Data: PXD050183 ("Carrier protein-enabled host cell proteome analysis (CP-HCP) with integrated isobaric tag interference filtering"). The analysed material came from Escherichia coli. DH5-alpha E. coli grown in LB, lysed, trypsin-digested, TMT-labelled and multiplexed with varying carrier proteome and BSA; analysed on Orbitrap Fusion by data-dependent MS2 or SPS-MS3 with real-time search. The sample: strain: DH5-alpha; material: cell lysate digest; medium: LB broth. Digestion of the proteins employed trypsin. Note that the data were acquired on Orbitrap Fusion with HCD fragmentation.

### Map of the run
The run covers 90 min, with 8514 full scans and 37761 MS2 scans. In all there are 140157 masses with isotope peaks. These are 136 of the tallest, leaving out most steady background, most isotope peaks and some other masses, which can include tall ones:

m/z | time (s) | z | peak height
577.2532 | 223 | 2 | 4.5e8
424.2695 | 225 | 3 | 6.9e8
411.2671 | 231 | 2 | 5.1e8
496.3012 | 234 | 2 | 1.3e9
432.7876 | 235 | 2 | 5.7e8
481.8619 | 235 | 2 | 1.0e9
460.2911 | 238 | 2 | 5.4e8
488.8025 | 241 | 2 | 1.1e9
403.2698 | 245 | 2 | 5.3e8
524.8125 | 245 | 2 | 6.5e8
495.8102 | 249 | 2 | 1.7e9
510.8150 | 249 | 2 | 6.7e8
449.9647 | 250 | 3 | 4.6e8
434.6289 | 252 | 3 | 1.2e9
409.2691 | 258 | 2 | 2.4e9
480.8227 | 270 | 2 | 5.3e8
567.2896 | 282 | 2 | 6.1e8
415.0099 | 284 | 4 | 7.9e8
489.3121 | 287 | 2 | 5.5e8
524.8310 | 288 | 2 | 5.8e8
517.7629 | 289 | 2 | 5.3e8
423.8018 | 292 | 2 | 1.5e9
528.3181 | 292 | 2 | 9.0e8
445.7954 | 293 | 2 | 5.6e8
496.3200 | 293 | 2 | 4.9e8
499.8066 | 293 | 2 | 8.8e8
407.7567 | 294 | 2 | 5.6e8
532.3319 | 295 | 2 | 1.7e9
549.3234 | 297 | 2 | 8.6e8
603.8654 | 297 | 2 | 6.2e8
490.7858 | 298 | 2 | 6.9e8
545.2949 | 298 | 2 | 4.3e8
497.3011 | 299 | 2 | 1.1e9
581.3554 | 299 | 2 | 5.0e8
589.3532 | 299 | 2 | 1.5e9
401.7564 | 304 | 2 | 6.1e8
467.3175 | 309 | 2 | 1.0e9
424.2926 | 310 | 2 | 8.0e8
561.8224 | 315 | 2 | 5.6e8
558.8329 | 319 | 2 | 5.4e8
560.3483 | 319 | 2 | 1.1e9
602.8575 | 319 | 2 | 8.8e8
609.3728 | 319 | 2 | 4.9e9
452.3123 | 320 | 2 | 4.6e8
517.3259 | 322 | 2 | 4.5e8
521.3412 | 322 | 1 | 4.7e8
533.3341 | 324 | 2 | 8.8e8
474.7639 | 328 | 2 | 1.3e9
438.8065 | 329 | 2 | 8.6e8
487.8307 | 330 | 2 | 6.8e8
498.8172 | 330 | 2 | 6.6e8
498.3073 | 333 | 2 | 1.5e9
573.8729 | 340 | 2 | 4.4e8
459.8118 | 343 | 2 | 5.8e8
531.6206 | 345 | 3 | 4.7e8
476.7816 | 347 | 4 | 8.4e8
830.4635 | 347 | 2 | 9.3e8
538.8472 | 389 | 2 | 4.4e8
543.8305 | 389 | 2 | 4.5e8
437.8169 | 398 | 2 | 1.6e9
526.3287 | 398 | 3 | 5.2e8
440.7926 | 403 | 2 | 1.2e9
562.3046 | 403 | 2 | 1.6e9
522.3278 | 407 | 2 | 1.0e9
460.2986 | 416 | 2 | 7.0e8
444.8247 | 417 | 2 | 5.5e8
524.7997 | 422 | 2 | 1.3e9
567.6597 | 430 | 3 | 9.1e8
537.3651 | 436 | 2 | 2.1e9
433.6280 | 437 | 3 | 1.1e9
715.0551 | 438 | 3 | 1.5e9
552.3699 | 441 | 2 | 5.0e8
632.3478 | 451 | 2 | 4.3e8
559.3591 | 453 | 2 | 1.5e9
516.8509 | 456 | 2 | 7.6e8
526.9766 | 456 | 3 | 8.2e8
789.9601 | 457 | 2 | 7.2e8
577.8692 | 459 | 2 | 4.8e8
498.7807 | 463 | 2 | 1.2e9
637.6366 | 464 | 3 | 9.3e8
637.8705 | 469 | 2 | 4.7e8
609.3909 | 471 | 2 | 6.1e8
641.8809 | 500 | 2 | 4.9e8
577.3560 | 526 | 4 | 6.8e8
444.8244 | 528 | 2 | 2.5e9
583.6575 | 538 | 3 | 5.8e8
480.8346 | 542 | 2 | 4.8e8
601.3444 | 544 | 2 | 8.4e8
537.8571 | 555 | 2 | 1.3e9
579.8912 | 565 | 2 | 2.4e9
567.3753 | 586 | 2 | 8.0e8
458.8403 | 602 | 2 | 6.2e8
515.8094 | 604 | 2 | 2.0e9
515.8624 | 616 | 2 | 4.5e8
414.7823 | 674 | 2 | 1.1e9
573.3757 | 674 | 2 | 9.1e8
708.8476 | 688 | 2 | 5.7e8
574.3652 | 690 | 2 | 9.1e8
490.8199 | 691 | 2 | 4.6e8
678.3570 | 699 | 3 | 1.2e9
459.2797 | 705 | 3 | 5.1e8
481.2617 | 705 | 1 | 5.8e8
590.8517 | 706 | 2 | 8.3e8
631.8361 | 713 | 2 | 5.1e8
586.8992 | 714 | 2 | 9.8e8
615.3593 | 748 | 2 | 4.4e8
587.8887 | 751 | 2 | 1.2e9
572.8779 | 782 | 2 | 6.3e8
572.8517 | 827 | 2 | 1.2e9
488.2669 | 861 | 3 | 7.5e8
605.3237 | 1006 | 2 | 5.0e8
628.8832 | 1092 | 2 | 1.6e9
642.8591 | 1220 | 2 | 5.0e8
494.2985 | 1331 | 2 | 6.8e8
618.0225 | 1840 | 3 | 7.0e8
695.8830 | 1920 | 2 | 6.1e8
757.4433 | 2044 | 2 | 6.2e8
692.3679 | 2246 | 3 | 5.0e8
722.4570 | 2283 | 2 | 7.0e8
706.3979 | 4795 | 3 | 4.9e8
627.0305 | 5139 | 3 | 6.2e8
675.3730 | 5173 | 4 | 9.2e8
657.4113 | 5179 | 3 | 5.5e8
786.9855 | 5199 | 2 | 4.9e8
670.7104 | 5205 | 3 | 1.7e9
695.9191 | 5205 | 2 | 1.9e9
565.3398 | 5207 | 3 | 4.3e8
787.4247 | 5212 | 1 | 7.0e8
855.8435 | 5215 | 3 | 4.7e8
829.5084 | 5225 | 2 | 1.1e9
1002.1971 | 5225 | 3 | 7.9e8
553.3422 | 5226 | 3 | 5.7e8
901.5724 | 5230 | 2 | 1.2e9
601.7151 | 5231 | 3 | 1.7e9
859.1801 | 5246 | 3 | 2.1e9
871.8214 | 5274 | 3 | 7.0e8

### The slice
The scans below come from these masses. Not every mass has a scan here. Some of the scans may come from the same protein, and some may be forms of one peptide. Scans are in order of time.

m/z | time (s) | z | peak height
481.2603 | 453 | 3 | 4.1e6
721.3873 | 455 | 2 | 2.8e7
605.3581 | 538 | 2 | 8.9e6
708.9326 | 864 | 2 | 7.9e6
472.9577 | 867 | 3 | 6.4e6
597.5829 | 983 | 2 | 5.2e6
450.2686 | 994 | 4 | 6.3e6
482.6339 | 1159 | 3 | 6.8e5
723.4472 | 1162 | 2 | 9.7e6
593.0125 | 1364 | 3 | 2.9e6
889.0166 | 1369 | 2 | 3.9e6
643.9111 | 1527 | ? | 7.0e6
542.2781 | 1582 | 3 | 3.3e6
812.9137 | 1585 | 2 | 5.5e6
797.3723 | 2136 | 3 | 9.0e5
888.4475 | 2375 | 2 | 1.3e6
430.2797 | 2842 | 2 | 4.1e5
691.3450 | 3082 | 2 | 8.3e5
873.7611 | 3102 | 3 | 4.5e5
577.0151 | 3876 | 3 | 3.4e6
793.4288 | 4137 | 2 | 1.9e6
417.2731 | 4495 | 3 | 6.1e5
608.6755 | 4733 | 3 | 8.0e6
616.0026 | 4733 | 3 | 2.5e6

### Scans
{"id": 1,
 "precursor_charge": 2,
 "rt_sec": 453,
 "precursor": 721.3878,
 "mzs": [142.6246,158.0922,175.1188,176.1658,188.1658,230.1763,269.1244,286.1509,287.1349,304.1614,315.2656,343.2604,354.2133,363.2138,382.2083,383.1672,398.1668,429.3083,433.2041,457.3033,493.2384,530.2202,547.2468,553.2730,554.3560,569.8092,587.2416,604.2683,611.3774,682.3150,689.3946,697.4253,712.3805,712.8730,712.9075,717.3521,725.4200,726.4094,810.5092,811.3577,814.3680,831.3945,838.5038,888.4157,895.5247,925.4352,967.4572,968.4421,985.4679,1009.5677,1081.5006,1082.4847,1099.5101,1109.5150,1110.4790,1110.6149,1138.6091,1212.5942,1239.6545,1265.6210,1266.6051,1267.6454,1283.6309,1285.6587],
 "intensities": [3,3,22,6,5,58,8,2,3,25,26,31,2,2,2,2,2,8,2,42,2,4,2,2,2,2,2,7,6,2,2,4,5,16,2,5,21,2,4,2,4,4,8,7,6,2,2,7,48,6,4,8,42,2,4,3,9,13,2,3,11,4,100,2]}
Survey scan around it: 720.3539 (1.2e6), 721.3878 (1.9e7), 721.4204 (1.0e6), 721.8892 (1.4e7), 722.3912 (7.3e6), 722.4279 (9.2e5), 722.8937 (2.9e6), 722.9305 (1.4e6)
Leading candidate: (tmt)-INPGNIGNEER (confident, 99%)
Protein: 4-hydroxy-3-methylbut-2-en-1-yl diphosphate synthase (flavodoxin) (ispG, P62622)
Annotation:
m/z 158.0922: y1-17
m/z 175.1188: y1
m/z 269.1244: internal-NPG
m/z 286.1509: y2-18
m/z 287.1349: y2-17
m/z 304.1614: y2
m/z 382.2083: internal-PGNI
m/z 383.1672: internal-NPGN
m/z 429.3083: a2
m/z 433.2041: y3
m/z 457.3033: b2
m/z 493.2384: y9(2+)
m/z 530.2202: y4-17
m/z 547.2468: y4
m/z 553.2730: internal-PGNIGN
m/z 554.3560: b3
m/z 587.2416: y5-17
m/z 604.2683: y5
m/z 611.3774: b4
m/z 712.3805: precursor-18(2+)
m/z 712.8730: precursor-17(2+)
m/z 717.3521: y6
m/z 725.4200: b5
m/z 814.3680: y7-17
m/z 831.3945: y7
m/z 838.5038: b6
m/z 888.4157: y8
m/z 895.5247: b7
m/z 967.4572: y9-18
m/z 968.4421: y9-17
m/z 985.4679: y9
m/z 1009.5677: b8
m/z 1081.5006: y10-18
m/z 1082.4847: y10-17
m/z 1099.5101: y10
m/z 1110.6149: a9
m/z 1138.6091: b9
m/z 1239.6545: a10
m/z 1267.6454: b10

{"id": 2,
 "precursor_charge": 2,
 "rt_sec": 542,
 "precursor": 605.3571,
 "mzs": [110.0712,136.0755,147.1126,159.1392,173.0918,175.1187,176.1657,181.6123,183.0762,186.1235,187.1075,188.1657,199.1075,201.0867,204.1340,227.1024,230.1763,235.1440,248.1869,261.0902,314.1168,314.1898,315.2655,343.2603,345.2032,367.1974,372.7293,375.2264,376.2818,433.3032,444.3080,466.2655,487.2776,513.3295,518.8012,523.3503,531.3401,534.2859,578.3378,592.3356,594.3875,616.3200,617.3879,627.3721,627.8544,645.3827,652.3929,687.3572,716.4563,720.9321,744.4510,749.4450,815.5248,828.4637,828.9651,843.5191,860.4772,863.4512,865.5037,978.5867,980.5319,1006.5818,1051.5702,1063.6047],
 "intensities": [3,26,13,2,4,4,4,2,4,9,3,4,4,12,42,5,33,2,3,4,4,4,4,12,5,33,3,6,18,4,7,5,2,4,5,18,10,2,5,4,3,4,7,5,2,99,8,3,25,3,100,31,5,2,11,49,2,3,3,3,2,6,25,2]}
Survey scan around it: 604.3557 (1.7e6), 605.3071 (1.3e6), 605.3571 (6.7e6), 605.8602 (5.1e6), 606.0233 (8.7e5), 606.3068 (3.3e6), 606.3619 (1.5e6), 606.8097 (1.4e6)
Leading candidate: (tmt)-DAAEAFK(tmt) (likely, 65%)
Protein: 4-hydroxy-3-methylbut-2-en-1-yl diphosphate synthase (flavodoxin) (ispG, P62622), if the peptide is right
Annotation:
m/z 345.2032: b1
m/z 376.2818: y1
m/z 487.2776: b3
m/z 523.3503: y2
m/z 594.3875: y3
m/z 616.3200: b4
m/z 687.3572: b5
m/z 865.5037: y6

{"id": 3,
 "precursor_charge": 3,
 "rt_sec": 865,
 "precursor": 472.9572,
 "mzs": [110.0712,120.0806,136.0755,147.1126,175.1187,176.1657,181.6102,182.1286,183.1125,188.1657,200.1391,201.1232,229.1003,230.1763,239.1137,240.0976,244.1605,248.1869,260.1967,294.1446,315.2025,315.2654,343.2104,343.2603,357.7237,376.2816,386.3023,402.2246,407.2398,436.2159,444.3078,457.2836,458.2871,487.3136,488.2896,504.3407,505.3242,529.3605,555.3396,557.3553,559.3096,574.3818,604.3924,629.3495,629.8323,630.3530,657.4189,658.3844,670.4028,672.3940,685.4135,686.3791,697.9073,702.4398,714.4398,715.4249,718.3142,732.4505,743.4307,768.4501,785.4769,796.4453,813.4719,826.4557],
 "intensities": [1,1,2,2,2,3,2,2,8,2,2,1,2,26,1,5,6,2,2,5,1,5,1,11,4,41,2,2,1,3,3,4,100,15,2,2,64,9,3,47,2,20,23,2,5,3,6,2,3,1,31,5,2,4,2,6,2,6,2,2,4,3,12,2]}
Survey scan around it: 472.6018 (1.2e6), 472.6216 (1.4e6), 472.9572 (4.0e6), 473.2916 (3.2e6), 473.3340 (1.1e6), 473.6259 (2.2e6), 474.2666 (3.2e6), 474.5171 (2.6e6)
Leading candidate: (tmt)-IDVQQVEK(tmt) (confident, 99%)
Protein: 4-hydroxy-3-methylbut-2-en-1-yl diphosphate synthase (flavodoxin) (ispG, P62622)
Annotation:
m/z 244.1605: y2-18(2+)
m/z 315.2654: a1
m/z 343.2603: b1
m/z 357.7237: y4-18(2+)
m/z 376.2816: y1
m/z 458.2871: b2
m/z 487.3136: y2-18
m/z 488.2896: y2-17
m/z 505.3242: y2
m/z 529.3605: a3
m/z 557.3553: b3
m/z 604.3924: y3
m/z 657.4189: a4
m/z 685.4135: b4
m/z 714.4398: y4-18
m/z 715.4249: y4-17
m/z 732.4505: y4
m/z 785.4769: a5
m/z 796.4453: b5-17
m/z 813.4719: b5

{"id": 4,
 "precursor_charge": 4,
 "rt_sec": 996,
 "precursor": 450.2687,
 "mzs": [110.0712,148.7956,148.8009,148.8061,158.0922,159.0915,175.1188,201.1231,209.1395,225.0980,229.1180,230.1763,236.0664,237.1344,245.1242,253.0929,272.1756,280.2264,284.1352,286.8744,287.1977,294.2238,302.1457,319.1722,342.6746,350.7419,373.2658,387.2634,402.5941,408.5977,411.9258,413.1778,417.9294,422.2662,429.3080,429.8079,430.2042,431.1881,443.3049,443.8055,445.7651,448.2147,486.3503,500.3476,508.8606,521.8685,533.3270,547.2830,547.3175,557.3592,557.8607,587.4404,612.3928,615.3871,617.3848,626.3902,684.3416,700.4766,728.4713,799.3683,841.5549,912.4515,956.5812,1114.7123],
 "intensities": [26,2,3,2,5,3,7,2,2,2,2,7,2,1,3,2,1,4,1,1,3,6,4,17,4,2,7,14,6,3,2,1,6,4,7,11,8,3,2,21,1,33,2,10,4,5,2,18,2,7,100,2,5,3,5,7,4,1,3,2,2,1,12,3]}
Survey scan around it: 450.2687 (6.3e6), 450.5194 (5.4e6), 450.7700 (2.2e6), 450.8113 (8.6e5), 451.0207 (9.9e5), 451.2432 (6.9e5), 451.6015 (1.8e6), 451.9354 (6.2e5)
Leading candidate: unknown

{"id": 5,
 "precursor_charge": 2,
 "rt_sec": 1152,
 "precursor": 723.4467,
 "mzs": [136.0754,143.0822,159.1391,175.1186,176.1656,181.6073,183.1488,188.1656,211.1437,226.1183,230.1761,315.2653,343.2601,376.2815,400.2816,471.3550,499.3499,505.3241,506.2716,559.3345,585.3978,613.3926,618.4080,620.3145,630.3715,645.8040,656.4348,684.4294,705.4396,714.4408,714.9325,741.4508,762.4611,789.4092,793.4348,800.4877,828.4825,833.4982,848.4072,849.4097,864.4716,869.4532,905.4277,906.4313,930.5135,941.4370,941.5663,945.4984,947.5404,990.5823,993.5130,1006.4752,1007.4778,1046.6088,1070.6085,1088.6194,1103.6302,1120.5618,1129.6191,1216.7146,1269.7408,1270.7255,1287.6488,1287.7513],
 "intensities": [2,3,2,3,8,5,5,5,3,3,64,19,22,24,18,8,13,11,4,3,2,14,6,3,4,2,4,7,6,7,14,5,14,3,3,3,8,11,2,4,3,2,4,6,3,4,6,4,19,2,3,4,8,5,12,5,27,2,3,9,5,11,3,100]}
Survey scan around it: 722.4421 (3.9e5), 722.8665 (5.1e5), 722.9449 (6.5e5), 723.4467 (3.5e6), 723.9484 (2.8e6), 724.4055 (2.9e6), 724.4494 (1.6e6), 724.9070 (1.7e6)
Leading candidate: (tmt)-IGVNAGSLEK(tmt) (confident, 99%)
Protein: 4-hydroxy-3-methylbut-2-en-1-yl diphosphate synthase (flavodoxin) (ispG, P62622)
Annotation:
m/z 315.2653: a1
m/z 343.2601: b1
m/z 376.2815: y1
m/z 400.2816: b2
m/z 471.3550: a3
m/z 499.3499: b3
m/z 505.3241: y2
m/z 585.3978: a4
m/z 613.3926: b4
m/z 618.4080: y3
m/z 656.4348: a5
m/z 684.4294: b5
m/z 705.4396: y4
m/z 714.4408: precursor-18(2+)
m/z 714.9325: precursor-17(2+)
m/z 741.4508: b6
m/z 762.4611: y5
m/z 800.4877: a7
m/z 828.4825: b7
m/z 833.4982: y6
m/z 930.5135: y7-17
m/z 941.5663: b8
m/z 947.5404: y7
m/z 1046.6088: y8
m/z 1070.6085: b9
m/z 1103.6302: y9

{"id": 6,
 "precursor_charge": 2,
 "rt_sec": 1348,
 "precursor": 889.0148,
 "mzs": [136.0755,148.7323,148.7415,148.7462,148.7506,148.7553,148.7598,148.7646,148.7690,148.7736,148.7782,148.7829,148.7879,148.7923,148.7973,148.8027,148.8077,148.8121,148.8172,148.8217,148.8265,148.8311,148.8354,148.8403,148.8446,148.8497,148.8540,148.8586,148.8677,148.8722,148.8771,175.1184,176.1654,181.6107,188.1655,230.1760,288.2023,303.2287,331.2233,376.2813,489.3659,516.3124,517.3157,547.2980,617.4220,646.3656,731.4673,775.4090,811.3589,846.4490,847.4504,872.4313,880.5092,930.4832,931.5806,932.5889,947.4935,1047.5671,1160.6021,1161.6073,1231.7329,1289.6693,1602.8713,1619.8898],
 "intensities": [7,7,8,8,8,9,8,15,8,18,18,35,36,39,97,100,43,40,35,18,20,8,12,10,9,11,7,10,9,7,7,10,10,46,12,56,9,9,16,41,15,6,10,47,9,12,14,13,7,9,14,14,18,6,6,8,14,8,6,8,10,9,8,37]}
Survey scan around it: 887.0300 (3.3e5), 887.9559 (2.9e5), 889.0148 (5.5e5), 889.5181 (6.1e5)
Leading candidate: (tmt)-TTDVEATVNQIK(tmt) (confident, 99%)
Protein: 4-hydroxy-3-methylbut-2-en-1-yl diphosphate synthase (flavodoxin) (ispG, P62622)
Annotation:
m/z 303.2287: a1
m/z 331.2233: b1
m/z 376.2813: y1
m/z 489.3659: y2
m/z 547.2980: b3
m/z 617.4220: y3
m/z 646.3656: b4
m/z 731.4673: y4
m/z 775.4090: b5
m/z 846.4490: b6
m/z 880.5092: precursor-17(2+)
m/z 931.5806: y6
m/z 947.4935: b7
m/z 1160.6021: b9
m/z 1161.6073: b9 isotope

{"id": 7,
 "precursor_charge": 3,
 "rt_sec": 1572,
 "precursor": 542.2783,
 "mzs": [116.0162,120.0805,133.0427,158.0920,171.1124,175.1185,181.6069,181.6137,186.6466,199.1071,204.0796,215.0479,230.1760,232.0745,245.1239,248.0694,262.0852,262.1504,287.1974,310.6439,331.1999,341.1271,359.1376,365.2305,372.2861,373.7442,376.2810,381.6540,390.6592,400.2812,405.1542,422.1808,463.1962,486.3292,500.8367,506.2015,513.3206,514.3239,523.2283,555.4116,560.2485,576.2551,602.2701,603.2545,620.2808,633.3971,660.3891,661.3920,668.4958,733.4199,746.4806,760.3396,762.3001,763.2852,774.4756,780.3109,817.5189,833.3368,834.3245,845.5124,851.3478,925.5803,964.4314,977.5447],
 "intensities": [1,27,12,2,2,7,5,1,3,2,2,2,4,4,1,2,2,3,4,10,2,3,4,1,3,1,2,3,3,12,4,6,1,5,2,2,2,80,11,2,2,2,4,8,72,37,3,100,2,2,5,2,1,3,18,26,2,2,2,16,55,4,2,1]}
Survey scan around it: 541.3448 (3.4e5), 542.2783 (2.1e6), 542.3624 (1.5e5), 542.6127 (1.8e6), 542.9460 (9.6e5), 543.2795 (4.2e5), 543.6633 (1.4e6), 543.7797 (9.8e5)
Leading candidate: (tmt)-GINFIAC(cam)PTC(cam)SR (confident, 99%)
Protein: 4-hydroxy-3-methylbut-2-en-1-yl diphosphate synthase (flavodoxin) (ispG, P62622)
Annotation:
m/z 120.0805: immonium F
m/z 133.0427: immonium C(cam)
m/z 158.0920: y1-17
m/z 171.1124: internal-PT-28
m/z 175.1185: y1
m/z 199.1071: internal-PT
m/z 204.0796: internal-AC(cam)-28
m/z 232.0745: internal-AC(cam)
m/z 245.1239: y2-17
m/z 248.0694: internal-C(cam)S
m/z 262.0852: internal-TC(cam)
m/z 262.1504: y2
m/z 310.6439: y5(2+)
m/z 341.1271: internal-C(cam)PT-18
m/z 359.1376: internal-C(cam)PT
m/z 381.6540: y6-18(2+)
m/z 390.6592: y6(2+)
m/z 405.1542: y3-17
m/z 422.1808: y3
m/z 506.2015: y4-17
m/z 523.2283: y4
m/z 602.2701: y5-18
m/z 603.2545: y5-17
m/z 620.2808: y5
m/z 661.3920: b4
m/z 762.3001: y6-18
m/z 763.2852: y6-17
m/z 774.4756: b5
m/z 780.3109: y6
m/z 833.3368: y7-18
m/z 834.3245: y7-17
m/z 845.5124: b6
m/z 851.3478: y7
m/z 964.4314: y8

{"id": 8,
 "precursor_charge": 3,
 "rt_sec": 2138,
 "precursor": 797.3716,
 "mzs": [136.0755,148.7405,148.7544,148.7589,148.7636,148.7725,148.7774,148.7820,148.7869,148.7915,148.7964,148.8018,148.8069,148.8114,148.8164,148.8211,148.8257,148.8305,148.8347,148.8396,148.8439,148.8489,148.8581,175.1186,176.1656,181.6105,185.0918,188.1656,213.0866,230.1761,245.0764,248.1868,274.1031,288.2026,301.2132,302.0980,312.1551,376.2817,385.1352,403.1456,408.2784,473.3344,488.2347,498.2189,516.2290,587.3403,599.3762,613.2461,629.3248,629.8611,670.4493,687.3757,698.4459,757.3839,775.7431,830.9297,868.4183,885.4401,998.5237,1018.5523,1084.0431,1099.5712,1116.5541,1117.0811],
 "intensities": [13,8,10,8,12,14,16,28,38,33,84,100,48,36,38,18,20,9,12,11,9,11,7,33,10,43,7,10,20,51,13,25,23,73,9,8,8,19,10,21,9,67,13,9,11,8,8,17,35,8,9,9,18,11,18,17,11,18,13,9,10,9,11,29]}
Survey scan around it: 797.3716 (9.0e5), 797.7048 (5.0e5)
Leading candidate: TGDEIPDVGEDYTLQQPEDIR (confident, 99%)
Protein: Uncharacterized protein YdhS (ydhS, P77148)
Annotation:
m/z 136.0755: immonium Y
m/z 175.1186: y1
m/z 274.1031: b3
m/z 288.2026: y2
m/z 302.0980: internal-GDE
m/z 312.1551: internal-PDV
m/z 385.1352: b4-18
m/z 403.1456: b4
m/z 488.2347: a5
m/z 498.2189: b5-18
m/z 516.2290: b5
m/z 613.2461: internal-PDVGED
m/z 629.3248: y5
m/z 757.3839: y6
m/z 868.4183: y7-17
m/z 885.4401: y7
m/z 998.5237: y8
m/z 1099.5712: y9

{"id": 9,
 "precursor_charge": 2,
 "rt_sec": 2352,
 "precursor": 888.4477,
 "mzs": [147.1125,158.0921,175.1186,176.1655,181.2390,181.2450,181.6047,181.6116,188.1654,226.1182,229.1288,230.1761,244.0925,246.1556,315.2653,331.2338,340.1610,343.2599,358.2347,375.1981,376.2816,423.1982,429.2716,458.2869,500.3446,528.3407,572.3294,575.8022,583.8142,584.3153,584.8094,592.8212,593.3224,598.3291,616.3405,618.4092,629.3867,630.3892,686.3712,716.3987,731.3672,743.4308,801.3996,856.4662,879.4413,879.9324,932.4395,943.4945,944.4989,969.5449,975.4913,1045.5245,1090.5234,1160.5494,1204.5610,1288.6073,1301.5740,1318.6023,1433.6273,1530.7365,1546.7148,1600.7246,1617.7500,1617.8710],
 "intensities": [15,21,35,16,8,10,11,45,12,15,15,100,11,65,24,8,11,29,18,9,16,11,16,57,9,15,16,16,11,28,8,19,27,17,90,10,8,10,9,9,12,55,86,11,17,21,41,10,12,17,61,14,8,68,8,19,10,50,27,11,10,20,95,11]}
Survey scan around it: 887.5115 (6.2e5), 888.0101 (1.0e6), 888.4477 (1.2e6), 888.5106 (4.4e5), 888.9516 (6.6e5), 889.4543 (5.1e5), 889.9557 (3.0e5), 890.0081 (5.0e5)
Leading candidate: (tmt)-LDNNDMIDQLEAR (confident, 99%)
Protein: 4-hydroxy-3-methylbut-2-en-1-yl diphosphate synthase (flavodoxin) (ispG, P62622)
Annotation:
m/z 158.0921: y1-17
m/z 175.1186: y1
m/z 229.1288: y2-17
m/z 244.0925: internal-DQ
m/z 246.1556: y2
m/z 315.2653: a1
m/z 343.2599: b1
m/z 375.1981: y3
m/z 458.2869: b2
m/z 572.3294: b3
m/z 598.3291: y5-18
m/z 616.3405: y5
m/z 686.3712: b4
m/z 731.3672: y6
m/z 801.3996: b5
m/z 879.4413: precursor-18(2+)
m/z 879.9324: precursor-17(2+)
m/z 932.4395: b6
m/z 975.4913: y8
m/z 1045.5245: b7
m/z 1090.5234: y9
m/z 1160.5494: b8
m/z 1204.5610: y10
m/z 1288.6073: b9
m/z 1301.5740: y11-17
m/z 1318.6023: y11
m/z 1433.6273: y12
m/z 1530.7365: b11

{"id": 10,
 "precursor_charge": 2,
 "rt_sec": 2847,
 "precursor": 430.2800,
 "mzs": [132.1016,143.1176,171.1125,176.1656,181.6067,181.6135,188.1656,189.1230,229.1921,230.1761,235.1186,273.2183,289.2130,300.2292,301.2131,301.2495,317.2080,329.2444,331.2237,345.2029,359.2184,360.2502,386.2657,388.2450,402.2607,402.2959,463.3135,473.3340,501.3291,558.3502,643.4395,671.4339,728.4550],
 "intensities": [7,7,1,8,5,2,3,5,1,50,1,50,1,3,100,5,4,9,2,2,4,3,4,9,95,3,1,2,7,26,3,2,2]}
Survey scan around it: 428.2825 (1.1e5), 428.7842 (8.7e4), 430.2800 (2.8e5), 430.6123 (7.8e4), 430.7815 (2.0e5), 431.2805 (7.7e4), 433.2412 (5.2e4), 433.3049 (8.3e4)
Leading candidate: (tmt)-SAIGLGL (confident, 99%)
Protein: 4-hydroxy-3-methylbut-2-en-1-yl diphosphate synthase (flavodoxin) (ispG, P62622)
Annotation:
m/z 132.1016: y1
m/z 171.1125: y2-18
m/z 189.1230: y2
m/z 289.2130: a1
m/z 317.2080: b1
m/z 360.2502: a2
m/z 388.2450: b2
m/z 473.3340: a3
m/z 501.3291: b3
m/z 558.3502: b4
m/z 643.4395: a5
m/z 671.4339: b5
m/z 728.4550: b6

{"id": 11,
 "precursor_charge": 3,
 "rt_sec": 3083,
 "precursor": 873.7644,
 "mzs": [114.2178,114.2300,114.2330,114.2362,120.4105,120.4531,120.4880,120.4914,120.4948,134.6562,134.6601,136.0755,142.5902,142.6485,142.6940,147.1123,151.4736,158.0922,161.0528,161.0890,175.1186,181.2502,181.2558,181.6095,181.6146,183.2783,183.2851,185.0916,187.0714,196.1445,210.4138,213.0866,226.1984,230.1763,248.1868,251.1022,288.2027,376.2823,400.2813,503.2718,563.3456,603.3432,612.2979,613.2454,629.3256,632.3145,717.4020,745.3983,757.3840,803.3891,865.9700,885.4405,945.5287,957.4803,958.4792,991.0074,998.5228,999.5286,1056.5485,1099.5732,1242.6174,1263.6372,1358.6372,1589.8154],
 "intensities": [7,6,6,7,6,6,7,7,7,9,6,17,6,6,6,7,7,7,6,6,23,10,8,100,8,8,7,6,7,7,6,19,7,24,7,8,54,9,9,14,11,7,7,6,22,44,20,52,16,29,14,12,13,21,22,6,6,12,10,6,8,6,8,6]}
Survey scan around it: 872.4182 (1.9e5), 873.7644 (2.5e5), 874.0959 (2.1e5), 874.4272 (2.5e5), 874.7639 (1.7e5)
Relative to scan 8, this peptide measures about 229.18 Da heavier. Recurring here: that scan's y1, y2, y5, y6, y7, y8 and y9. Moved by the same mass: that scan's b3 to 503.2718, b4 to 632.3145, b5 to 745.3983.
Leading candidate: (tmt)-TGDEIPDVGEDYTLQQPEDIR (confident, 99%)
Protein: Uncharacterized protein YdhS (ydhS, P77148)
Annotation:
m/z 136.0755: immonium Y
m/z 158.0922: y1-17
m/z 175.1186: y1
m/z 288.2027: y2
m/z 503.2718: b3
m/z 612.2979: y5-17
m/z 613.2454: internal-PDVGED
m/z 629.3256: y5
m/z 632.3145: b4
m/z 717.4020: a5
m/z 745.3983: b5
m/z 757.3840: y6
m/z 885.4405: y7
m/z 957.4803: b7
m/z 958.4792: b7 isotope
m/z 998.5228: y8
m/z 1056.5485: b8
m/z 1099.5732: y9
m/z 1242.6174: b10

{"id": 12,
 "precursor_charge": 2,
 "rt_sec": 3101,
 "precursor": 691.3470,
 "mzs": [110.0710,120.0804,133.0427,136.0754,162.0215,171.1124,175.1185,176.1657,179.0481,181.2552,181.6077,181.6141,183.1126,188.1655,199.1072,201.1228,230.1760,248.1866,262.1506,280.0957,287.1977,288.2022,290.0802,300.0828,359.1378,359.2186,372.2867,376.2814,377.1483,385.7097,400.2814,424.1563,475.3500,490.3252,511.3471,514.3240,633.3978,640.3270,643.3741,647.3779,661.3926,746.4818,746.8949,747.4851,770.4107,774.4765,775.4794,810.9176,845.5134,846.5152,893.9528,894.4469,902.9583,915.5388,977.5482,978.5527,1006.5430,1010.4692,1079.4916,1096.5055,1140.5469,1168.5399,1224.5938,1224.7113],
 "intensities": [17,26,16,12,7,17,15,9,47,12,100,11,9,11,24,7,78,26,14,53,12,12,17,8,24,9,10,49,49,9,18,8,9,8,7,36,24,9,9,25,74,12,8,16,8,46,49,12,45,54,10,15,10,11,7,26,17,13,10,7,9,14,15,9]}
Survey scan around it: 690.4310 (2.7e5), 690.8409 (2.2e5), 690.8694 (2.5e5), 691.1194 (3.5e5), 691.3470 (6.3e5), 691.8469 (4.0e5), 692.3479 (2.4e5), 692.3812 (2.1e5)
Against scan 7, this peptide measures about 243.13 Da lighter. Recurring here: scan 7's b4, b5 and b6. Shifted by that mass: that scan's y3 to 179.0481 (y1 here), y4 to 280.0957 (y2 here), y5 to 377.1483 (y3 here).
Leading candidate: (tmt)-GINFIAC(cam)PTC(cam) (confident, 99%)
Protein: 4-hydroxy-3-methylbut-2-en-1-yl diphosphate synthase (flavodoxin) (ispG, P62622)
Annotation:
m/z 120.0804: immonium F
m/z 133.0427: immonium C(cam)
m/z 179.0481: y1
m/z 280.0957: y2
m/z 287.1977: b1
m/z 359.1378: y3-18
m/z 372.2867: a2
m/z 377.1483: y3
m/z 400.2814: b2
m/z 514.3240: b3
m/z 633.3978: a4
m/z 643.3741: b4-18
m/z 661.3926: b4
m/z 746.4818: a5
m/z 774.4765: b5
m/z 845.5134: b6

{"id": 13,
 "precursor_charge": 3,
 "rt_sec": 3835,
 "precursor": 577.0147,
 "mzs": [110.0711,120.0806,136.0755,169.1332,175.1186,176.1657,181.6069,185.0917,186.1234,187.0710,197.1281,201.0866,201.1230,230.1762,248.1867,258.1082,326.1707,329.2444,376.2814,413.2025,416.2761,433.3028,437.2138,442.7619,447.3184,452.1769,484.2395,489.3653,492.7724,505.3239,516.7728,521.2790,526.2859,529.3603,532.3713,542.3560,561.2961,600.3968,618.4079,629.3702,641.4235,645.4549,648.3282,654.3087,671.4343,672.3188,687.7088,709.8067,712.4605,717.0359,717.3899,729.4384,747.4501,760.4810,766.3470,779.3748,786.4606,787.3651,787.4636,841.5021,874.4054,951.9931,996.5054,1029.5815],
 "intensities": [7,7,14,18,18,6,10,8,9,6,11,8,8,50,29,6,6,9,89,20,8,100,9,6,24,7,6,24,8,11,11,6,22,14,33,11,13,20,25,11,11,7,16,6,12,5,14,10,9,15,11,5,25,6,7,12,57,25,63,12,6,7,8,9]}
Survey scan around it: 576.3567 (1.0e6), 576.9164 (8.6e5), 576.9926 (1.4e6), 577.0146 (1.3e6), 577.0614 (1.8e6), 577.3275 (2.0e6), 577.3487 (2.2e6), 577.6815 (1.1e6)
Leading candidate: (tmt)-VSLAADPVEEIK(tmt) (confident, 99%)
Protein: 4-hydroxy-3-methylbut-2-en-1-yl diphosphate synthase (flavodoxin) (ispG, P62622)
Annotation:
m/z 329.2444: b1
m/z 376.2814: y1
m/z 416.2761: b2
m/z 489.3653: y2
m/z 529.3603: b3
m/z 600.3968: b4
m/z 618.4079: y3
m/z 671.4343: b5
m/z 729.4384: y4-18
m/z 747.4501: y4
m/z 786.4606: b6

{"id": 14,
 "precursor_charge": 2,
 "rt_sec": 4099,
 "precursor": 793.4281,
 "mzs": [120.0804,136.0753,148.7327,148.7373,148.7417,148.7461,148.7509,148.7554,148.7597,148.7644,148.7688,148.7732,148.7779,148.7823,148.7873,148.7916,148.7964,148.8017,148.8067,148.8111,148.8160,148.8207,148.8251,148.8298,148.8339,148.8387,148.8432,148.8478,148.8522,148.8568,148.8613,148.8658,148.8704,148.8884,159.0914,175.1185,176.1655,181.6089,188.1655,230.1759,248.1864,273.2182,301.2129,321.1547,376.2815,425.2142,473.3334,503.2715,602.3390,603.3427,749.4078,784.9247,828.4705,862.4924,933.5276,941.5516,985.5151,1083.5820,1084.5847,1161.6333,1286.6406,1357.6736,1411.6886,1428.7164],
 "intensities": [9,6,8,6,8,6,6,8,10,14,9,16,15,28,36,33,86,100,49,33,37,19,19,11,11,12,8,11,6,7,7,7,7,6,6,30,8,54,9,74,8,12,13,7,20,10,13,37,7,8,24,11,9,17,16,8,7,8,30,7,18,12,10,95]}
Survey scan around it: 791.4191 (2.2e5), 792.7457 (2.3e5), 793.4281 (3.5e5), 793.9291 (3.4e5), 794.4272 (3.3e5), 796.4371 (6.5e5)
Leading candidate: (tmt)-ASDVFLAVESYR (confident, 99%)
Protein: 4-hydroxy-3-methylbut-2-en-1-yl diphosphate synthase (flavodoxin) (ispG, P62622)
Annotation:
m/z 120.0804: immonium F
m/z 136.0753: immonium Y
m/z 175.1185: y1
m/z 301.2129: b1
m/z 321.1547: y2-17
m/z 425.2142: y3
m/z 503.2715: b3
m/z 602.3390: b4
m/z 749.4078: b5
m/z 784.9247: precursor-17(2+)
m/z 862.4924: b6
m/z 933.5276: b7
m/z 1083.5820: y9
m/z 1161.6333: b9

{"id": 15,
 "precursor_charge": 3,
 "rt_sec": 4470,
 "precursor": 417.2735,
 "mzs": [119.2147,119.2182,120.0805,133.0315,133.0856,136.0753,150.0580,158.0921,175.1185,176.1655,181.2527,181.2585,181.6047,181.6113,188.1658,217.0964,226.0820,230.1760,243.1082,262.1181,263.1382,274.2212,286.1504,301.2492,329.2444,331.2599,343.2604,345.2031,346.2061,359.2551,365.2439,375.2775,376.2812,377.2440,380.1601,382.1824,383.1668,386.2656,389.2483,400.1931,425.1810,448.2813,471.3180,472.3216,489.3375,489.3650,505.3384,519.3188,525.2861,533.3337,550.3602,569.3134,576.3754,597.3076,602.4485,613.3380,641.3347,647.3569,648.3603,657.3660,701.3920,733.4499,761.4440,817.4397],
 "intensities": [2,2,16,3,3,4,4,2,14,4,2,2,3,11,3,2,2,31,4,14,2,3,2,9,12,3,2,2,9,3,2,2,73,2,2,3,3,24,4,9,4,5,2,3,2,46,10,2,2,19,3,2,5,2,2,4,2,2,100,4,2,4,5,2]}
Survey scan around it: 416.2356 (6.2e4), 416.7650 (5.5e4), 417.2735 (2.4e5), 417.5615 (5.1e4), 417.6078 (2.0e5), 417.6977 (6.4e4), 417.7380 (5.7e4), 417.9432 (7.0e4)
Leading candidate: (tmt)-VGFDILK(tmt) (confident, 98%)
Protein: 4-hydroxy-3-methylbut-2-en-1-yl diphosphate synthase (flavodoxin) (ispG, P62622)
Annotation:
m/z 120.0805: immonium F
m/z 301.2492: a1
m/z 329.2444: b1
m/z 359.2551: y1-17
m/z 376.2812: y1
m/z 386.2656: b2
m/z 489.3650: y2
m/z 505.3384: a3
m/z 533.3337: b3
m/z 602.4485: y3
m/z 648.3603: b4
m/z 733.4499: a5
m/z 761.4440: b5

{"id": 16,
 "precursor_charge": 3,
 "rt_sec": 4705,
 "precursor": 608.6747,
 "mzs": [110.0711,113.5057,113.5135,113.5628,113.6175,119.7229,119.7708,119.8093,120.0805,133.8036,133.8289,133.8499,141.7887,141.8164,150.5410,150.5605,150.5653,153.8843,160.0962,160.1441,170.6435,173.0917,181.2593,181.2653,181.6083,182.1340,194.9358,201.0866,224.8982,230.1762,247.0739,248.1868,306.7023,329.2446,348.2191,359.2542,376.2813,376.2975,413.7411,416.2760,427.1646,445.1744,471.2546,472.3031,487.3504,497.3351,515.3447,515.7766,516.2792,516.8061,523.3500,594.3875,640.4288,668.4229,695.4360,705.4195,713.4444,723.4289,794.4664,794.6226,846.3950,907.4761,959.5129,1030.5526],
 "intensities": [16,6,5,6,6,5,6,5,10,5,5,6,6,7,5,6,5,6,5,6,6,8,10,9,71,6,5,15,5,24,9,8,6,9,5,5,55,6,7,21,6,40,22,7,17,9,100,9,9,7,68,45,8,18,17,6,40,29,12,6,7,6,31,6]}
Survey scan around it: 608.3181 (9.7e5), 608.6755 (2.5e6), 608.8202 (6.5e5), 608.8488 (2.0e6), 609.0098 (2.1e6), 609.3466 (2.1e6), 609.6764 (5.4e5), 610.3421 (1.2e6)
Leading candidate: (tmt)-VSVPTMDAAEAFK(tmt) (confident, 99%)
Protein: 4-hydroxy-3-methylbut-2-en-1-yl diphosphate synthase (flavodoxin) (ispG, P62622)
Annotation:
m/z 120.0805: immonium F
m/z 329.2446: b1
m/z 359.2542: y1-17
m/z 376.2813: y1
m/z 416.2760: b2
m/z 487.3504: a3
m/z 497.3351: b3-18
m/z 515.3447: b3
m/z 523.3500: y2
m/z 594.3875: y3
m/z 695.4360: b5-18
m/z 705.4195: y4-18
m/z 713.4444: b5
m/z 723.4289: y4
m/z 794.4664: y5
m/z 959.5129: b7
m/z 1030.5526: b8

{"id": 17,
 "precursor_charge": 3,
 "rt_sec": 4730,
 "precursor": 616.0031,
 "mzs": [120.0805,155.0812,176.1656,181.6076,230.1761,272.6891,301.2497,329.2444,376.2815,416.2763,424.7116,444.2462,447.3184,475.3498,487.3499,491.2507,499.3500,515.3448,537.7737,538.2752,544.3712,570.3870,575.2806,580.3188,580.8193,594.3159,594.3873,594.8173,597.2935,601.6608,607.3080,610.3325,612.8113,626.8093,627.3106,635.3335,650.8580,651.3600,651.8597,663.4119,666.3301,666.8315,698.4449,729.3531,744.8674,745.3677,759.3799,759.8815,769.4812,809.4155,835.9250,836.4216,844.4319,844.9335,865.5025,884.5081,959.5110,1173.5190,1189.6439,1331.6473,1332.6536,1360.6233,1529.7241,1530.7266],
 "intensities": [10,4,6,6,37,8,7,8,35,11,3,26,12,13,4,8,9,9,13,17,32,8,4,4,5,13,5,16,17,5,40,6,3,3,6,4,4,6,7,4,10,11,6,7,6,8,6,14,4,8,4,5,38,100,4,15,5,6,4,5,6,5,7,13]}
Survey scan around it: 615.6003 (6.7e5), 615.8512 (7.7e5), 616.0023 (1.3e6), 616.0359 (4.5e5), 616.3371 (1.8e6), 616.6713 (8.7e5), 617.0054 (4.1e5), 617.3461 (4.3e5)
Relative to scan 16, the neutral mass is about 21.99 Da heavier. Recurring here: scan 16's b1, b2, b3, y1 and y3.
Leading candidate: (tmt)-VSVPTMDAAEAFK(tmt) with a sodium ion in place of a proton (+21.982 Da); the site is not settled (probable, 90%)
Protein: 4-hydroxy-3-methylbut-2-en-1-yl diphosphate synthase (flavodoxin) (ispG, P62622)
Annotation:
m/z 120.0805: immonium F
m/z 301.2497: a1
m/z 329.2444: b1
m/z 376.2815: y1
m/z 416.2763: b2
m/z 487.3499: a3
m/z 515.3448: b3
m/z 594.3873: y3
m/z 610.3325: precursor-17(3+)
m/z 666.3301: y10(2+)
m/z 666.8315: y10(2+) isotope
m/z 759.3799: y12(2+)
m/z 865.5025: y6
m/z 1331.6473: y10
m/z 1332.6536: y10 isotope

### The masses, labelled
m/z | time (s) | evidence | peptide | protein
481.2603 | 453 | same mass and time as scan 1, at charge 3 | (tmt)-INPGNIGNEER | ispG
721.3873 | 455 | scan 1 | (tmt)-INPGNIGNEER | ispG
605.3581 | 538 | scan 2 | (tmt)-DAAEAFK(tmt) (uncertain) | ispG, if the peptide is right
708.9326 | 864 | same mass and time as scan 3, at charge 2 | (tmt)-IDVQQVEK(tmt) | ispG
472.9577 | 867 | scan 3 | (tmt)-IDVQQVEK(tmt) | ispG
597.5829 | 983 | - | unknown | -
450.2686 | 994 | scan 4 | unknown | -
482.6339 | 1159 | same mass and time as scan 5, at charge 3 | (tmt)-IGVNAGSLEK(tmt) | ispG
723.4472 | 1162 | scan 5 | (tmt)-IGVNAGSLEK(tmt) | ispG
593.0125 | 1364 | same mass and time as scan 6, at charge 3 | (tmt)-TTDVEATVNQIK(tmt) | ispG
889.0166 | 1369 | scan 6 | (tmt)-TTDVEATVNQIK(tmt) | ispG
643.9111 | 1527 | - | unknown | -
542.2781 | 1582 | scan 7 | (tmt)-GINFIAC(cam)PTC(cam)SR | ispG
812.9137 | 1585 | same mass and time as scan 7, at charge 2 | (tmt)-GINFIAC(cam)PTC(cam)SR | ispG
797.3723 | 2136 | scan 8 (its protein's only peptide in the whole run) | TGDEIPDVGEDYTLQQPEDIR | ydhS (rests on one peptide)
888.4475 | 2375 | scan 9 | (tmt)-LDNNDMIDQLEAR | ispG
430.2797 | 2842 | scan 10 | (tmt)-SAIGLGL | ispG
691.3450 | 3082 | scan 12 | (tmt)-GINFIAC(cam)PTC(cam) | ispG
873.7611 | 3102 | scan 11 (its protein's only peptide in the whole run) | (tmt)-TGDEIPDVGEDYTLQQPEDIR | ydhS (rests on one peptide)
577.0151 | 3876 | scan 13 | (tmt)-VSLAADPVEEIK(tmt) | ispG
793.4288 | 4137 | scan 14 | (tmt)-ASDVFLAVESYR | ispG
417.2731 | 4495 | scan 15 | (tmt)-VGFDILK(tmt) | ispG
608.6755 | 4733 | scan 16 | (tmt)-VSVPTMDAAEAFK(tmt) | ispG
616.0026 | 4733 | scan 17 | (tmt)-VSVPTMDAAEAFK(tmt) + a sodium ion in place of a proton (+21.982 Da) (site open) | ispG

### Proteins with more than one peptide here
- Scans 1, 3, 5, 6, 7, 9, 10, 12, 13, 14, 15, 16 and 17: 12 peptides of 4-hydroxy-3-methylbut-2-en-1-yl diphosphate synthase (flavodoxin) (ispG, P62622). These scans cover residues 38-49, 61-73, 107-117, 134-143, 182-193, 220-226, 238-256, 264-275, 339-351 and 365-372 of its 372 residues. Scan 2 may belong here too.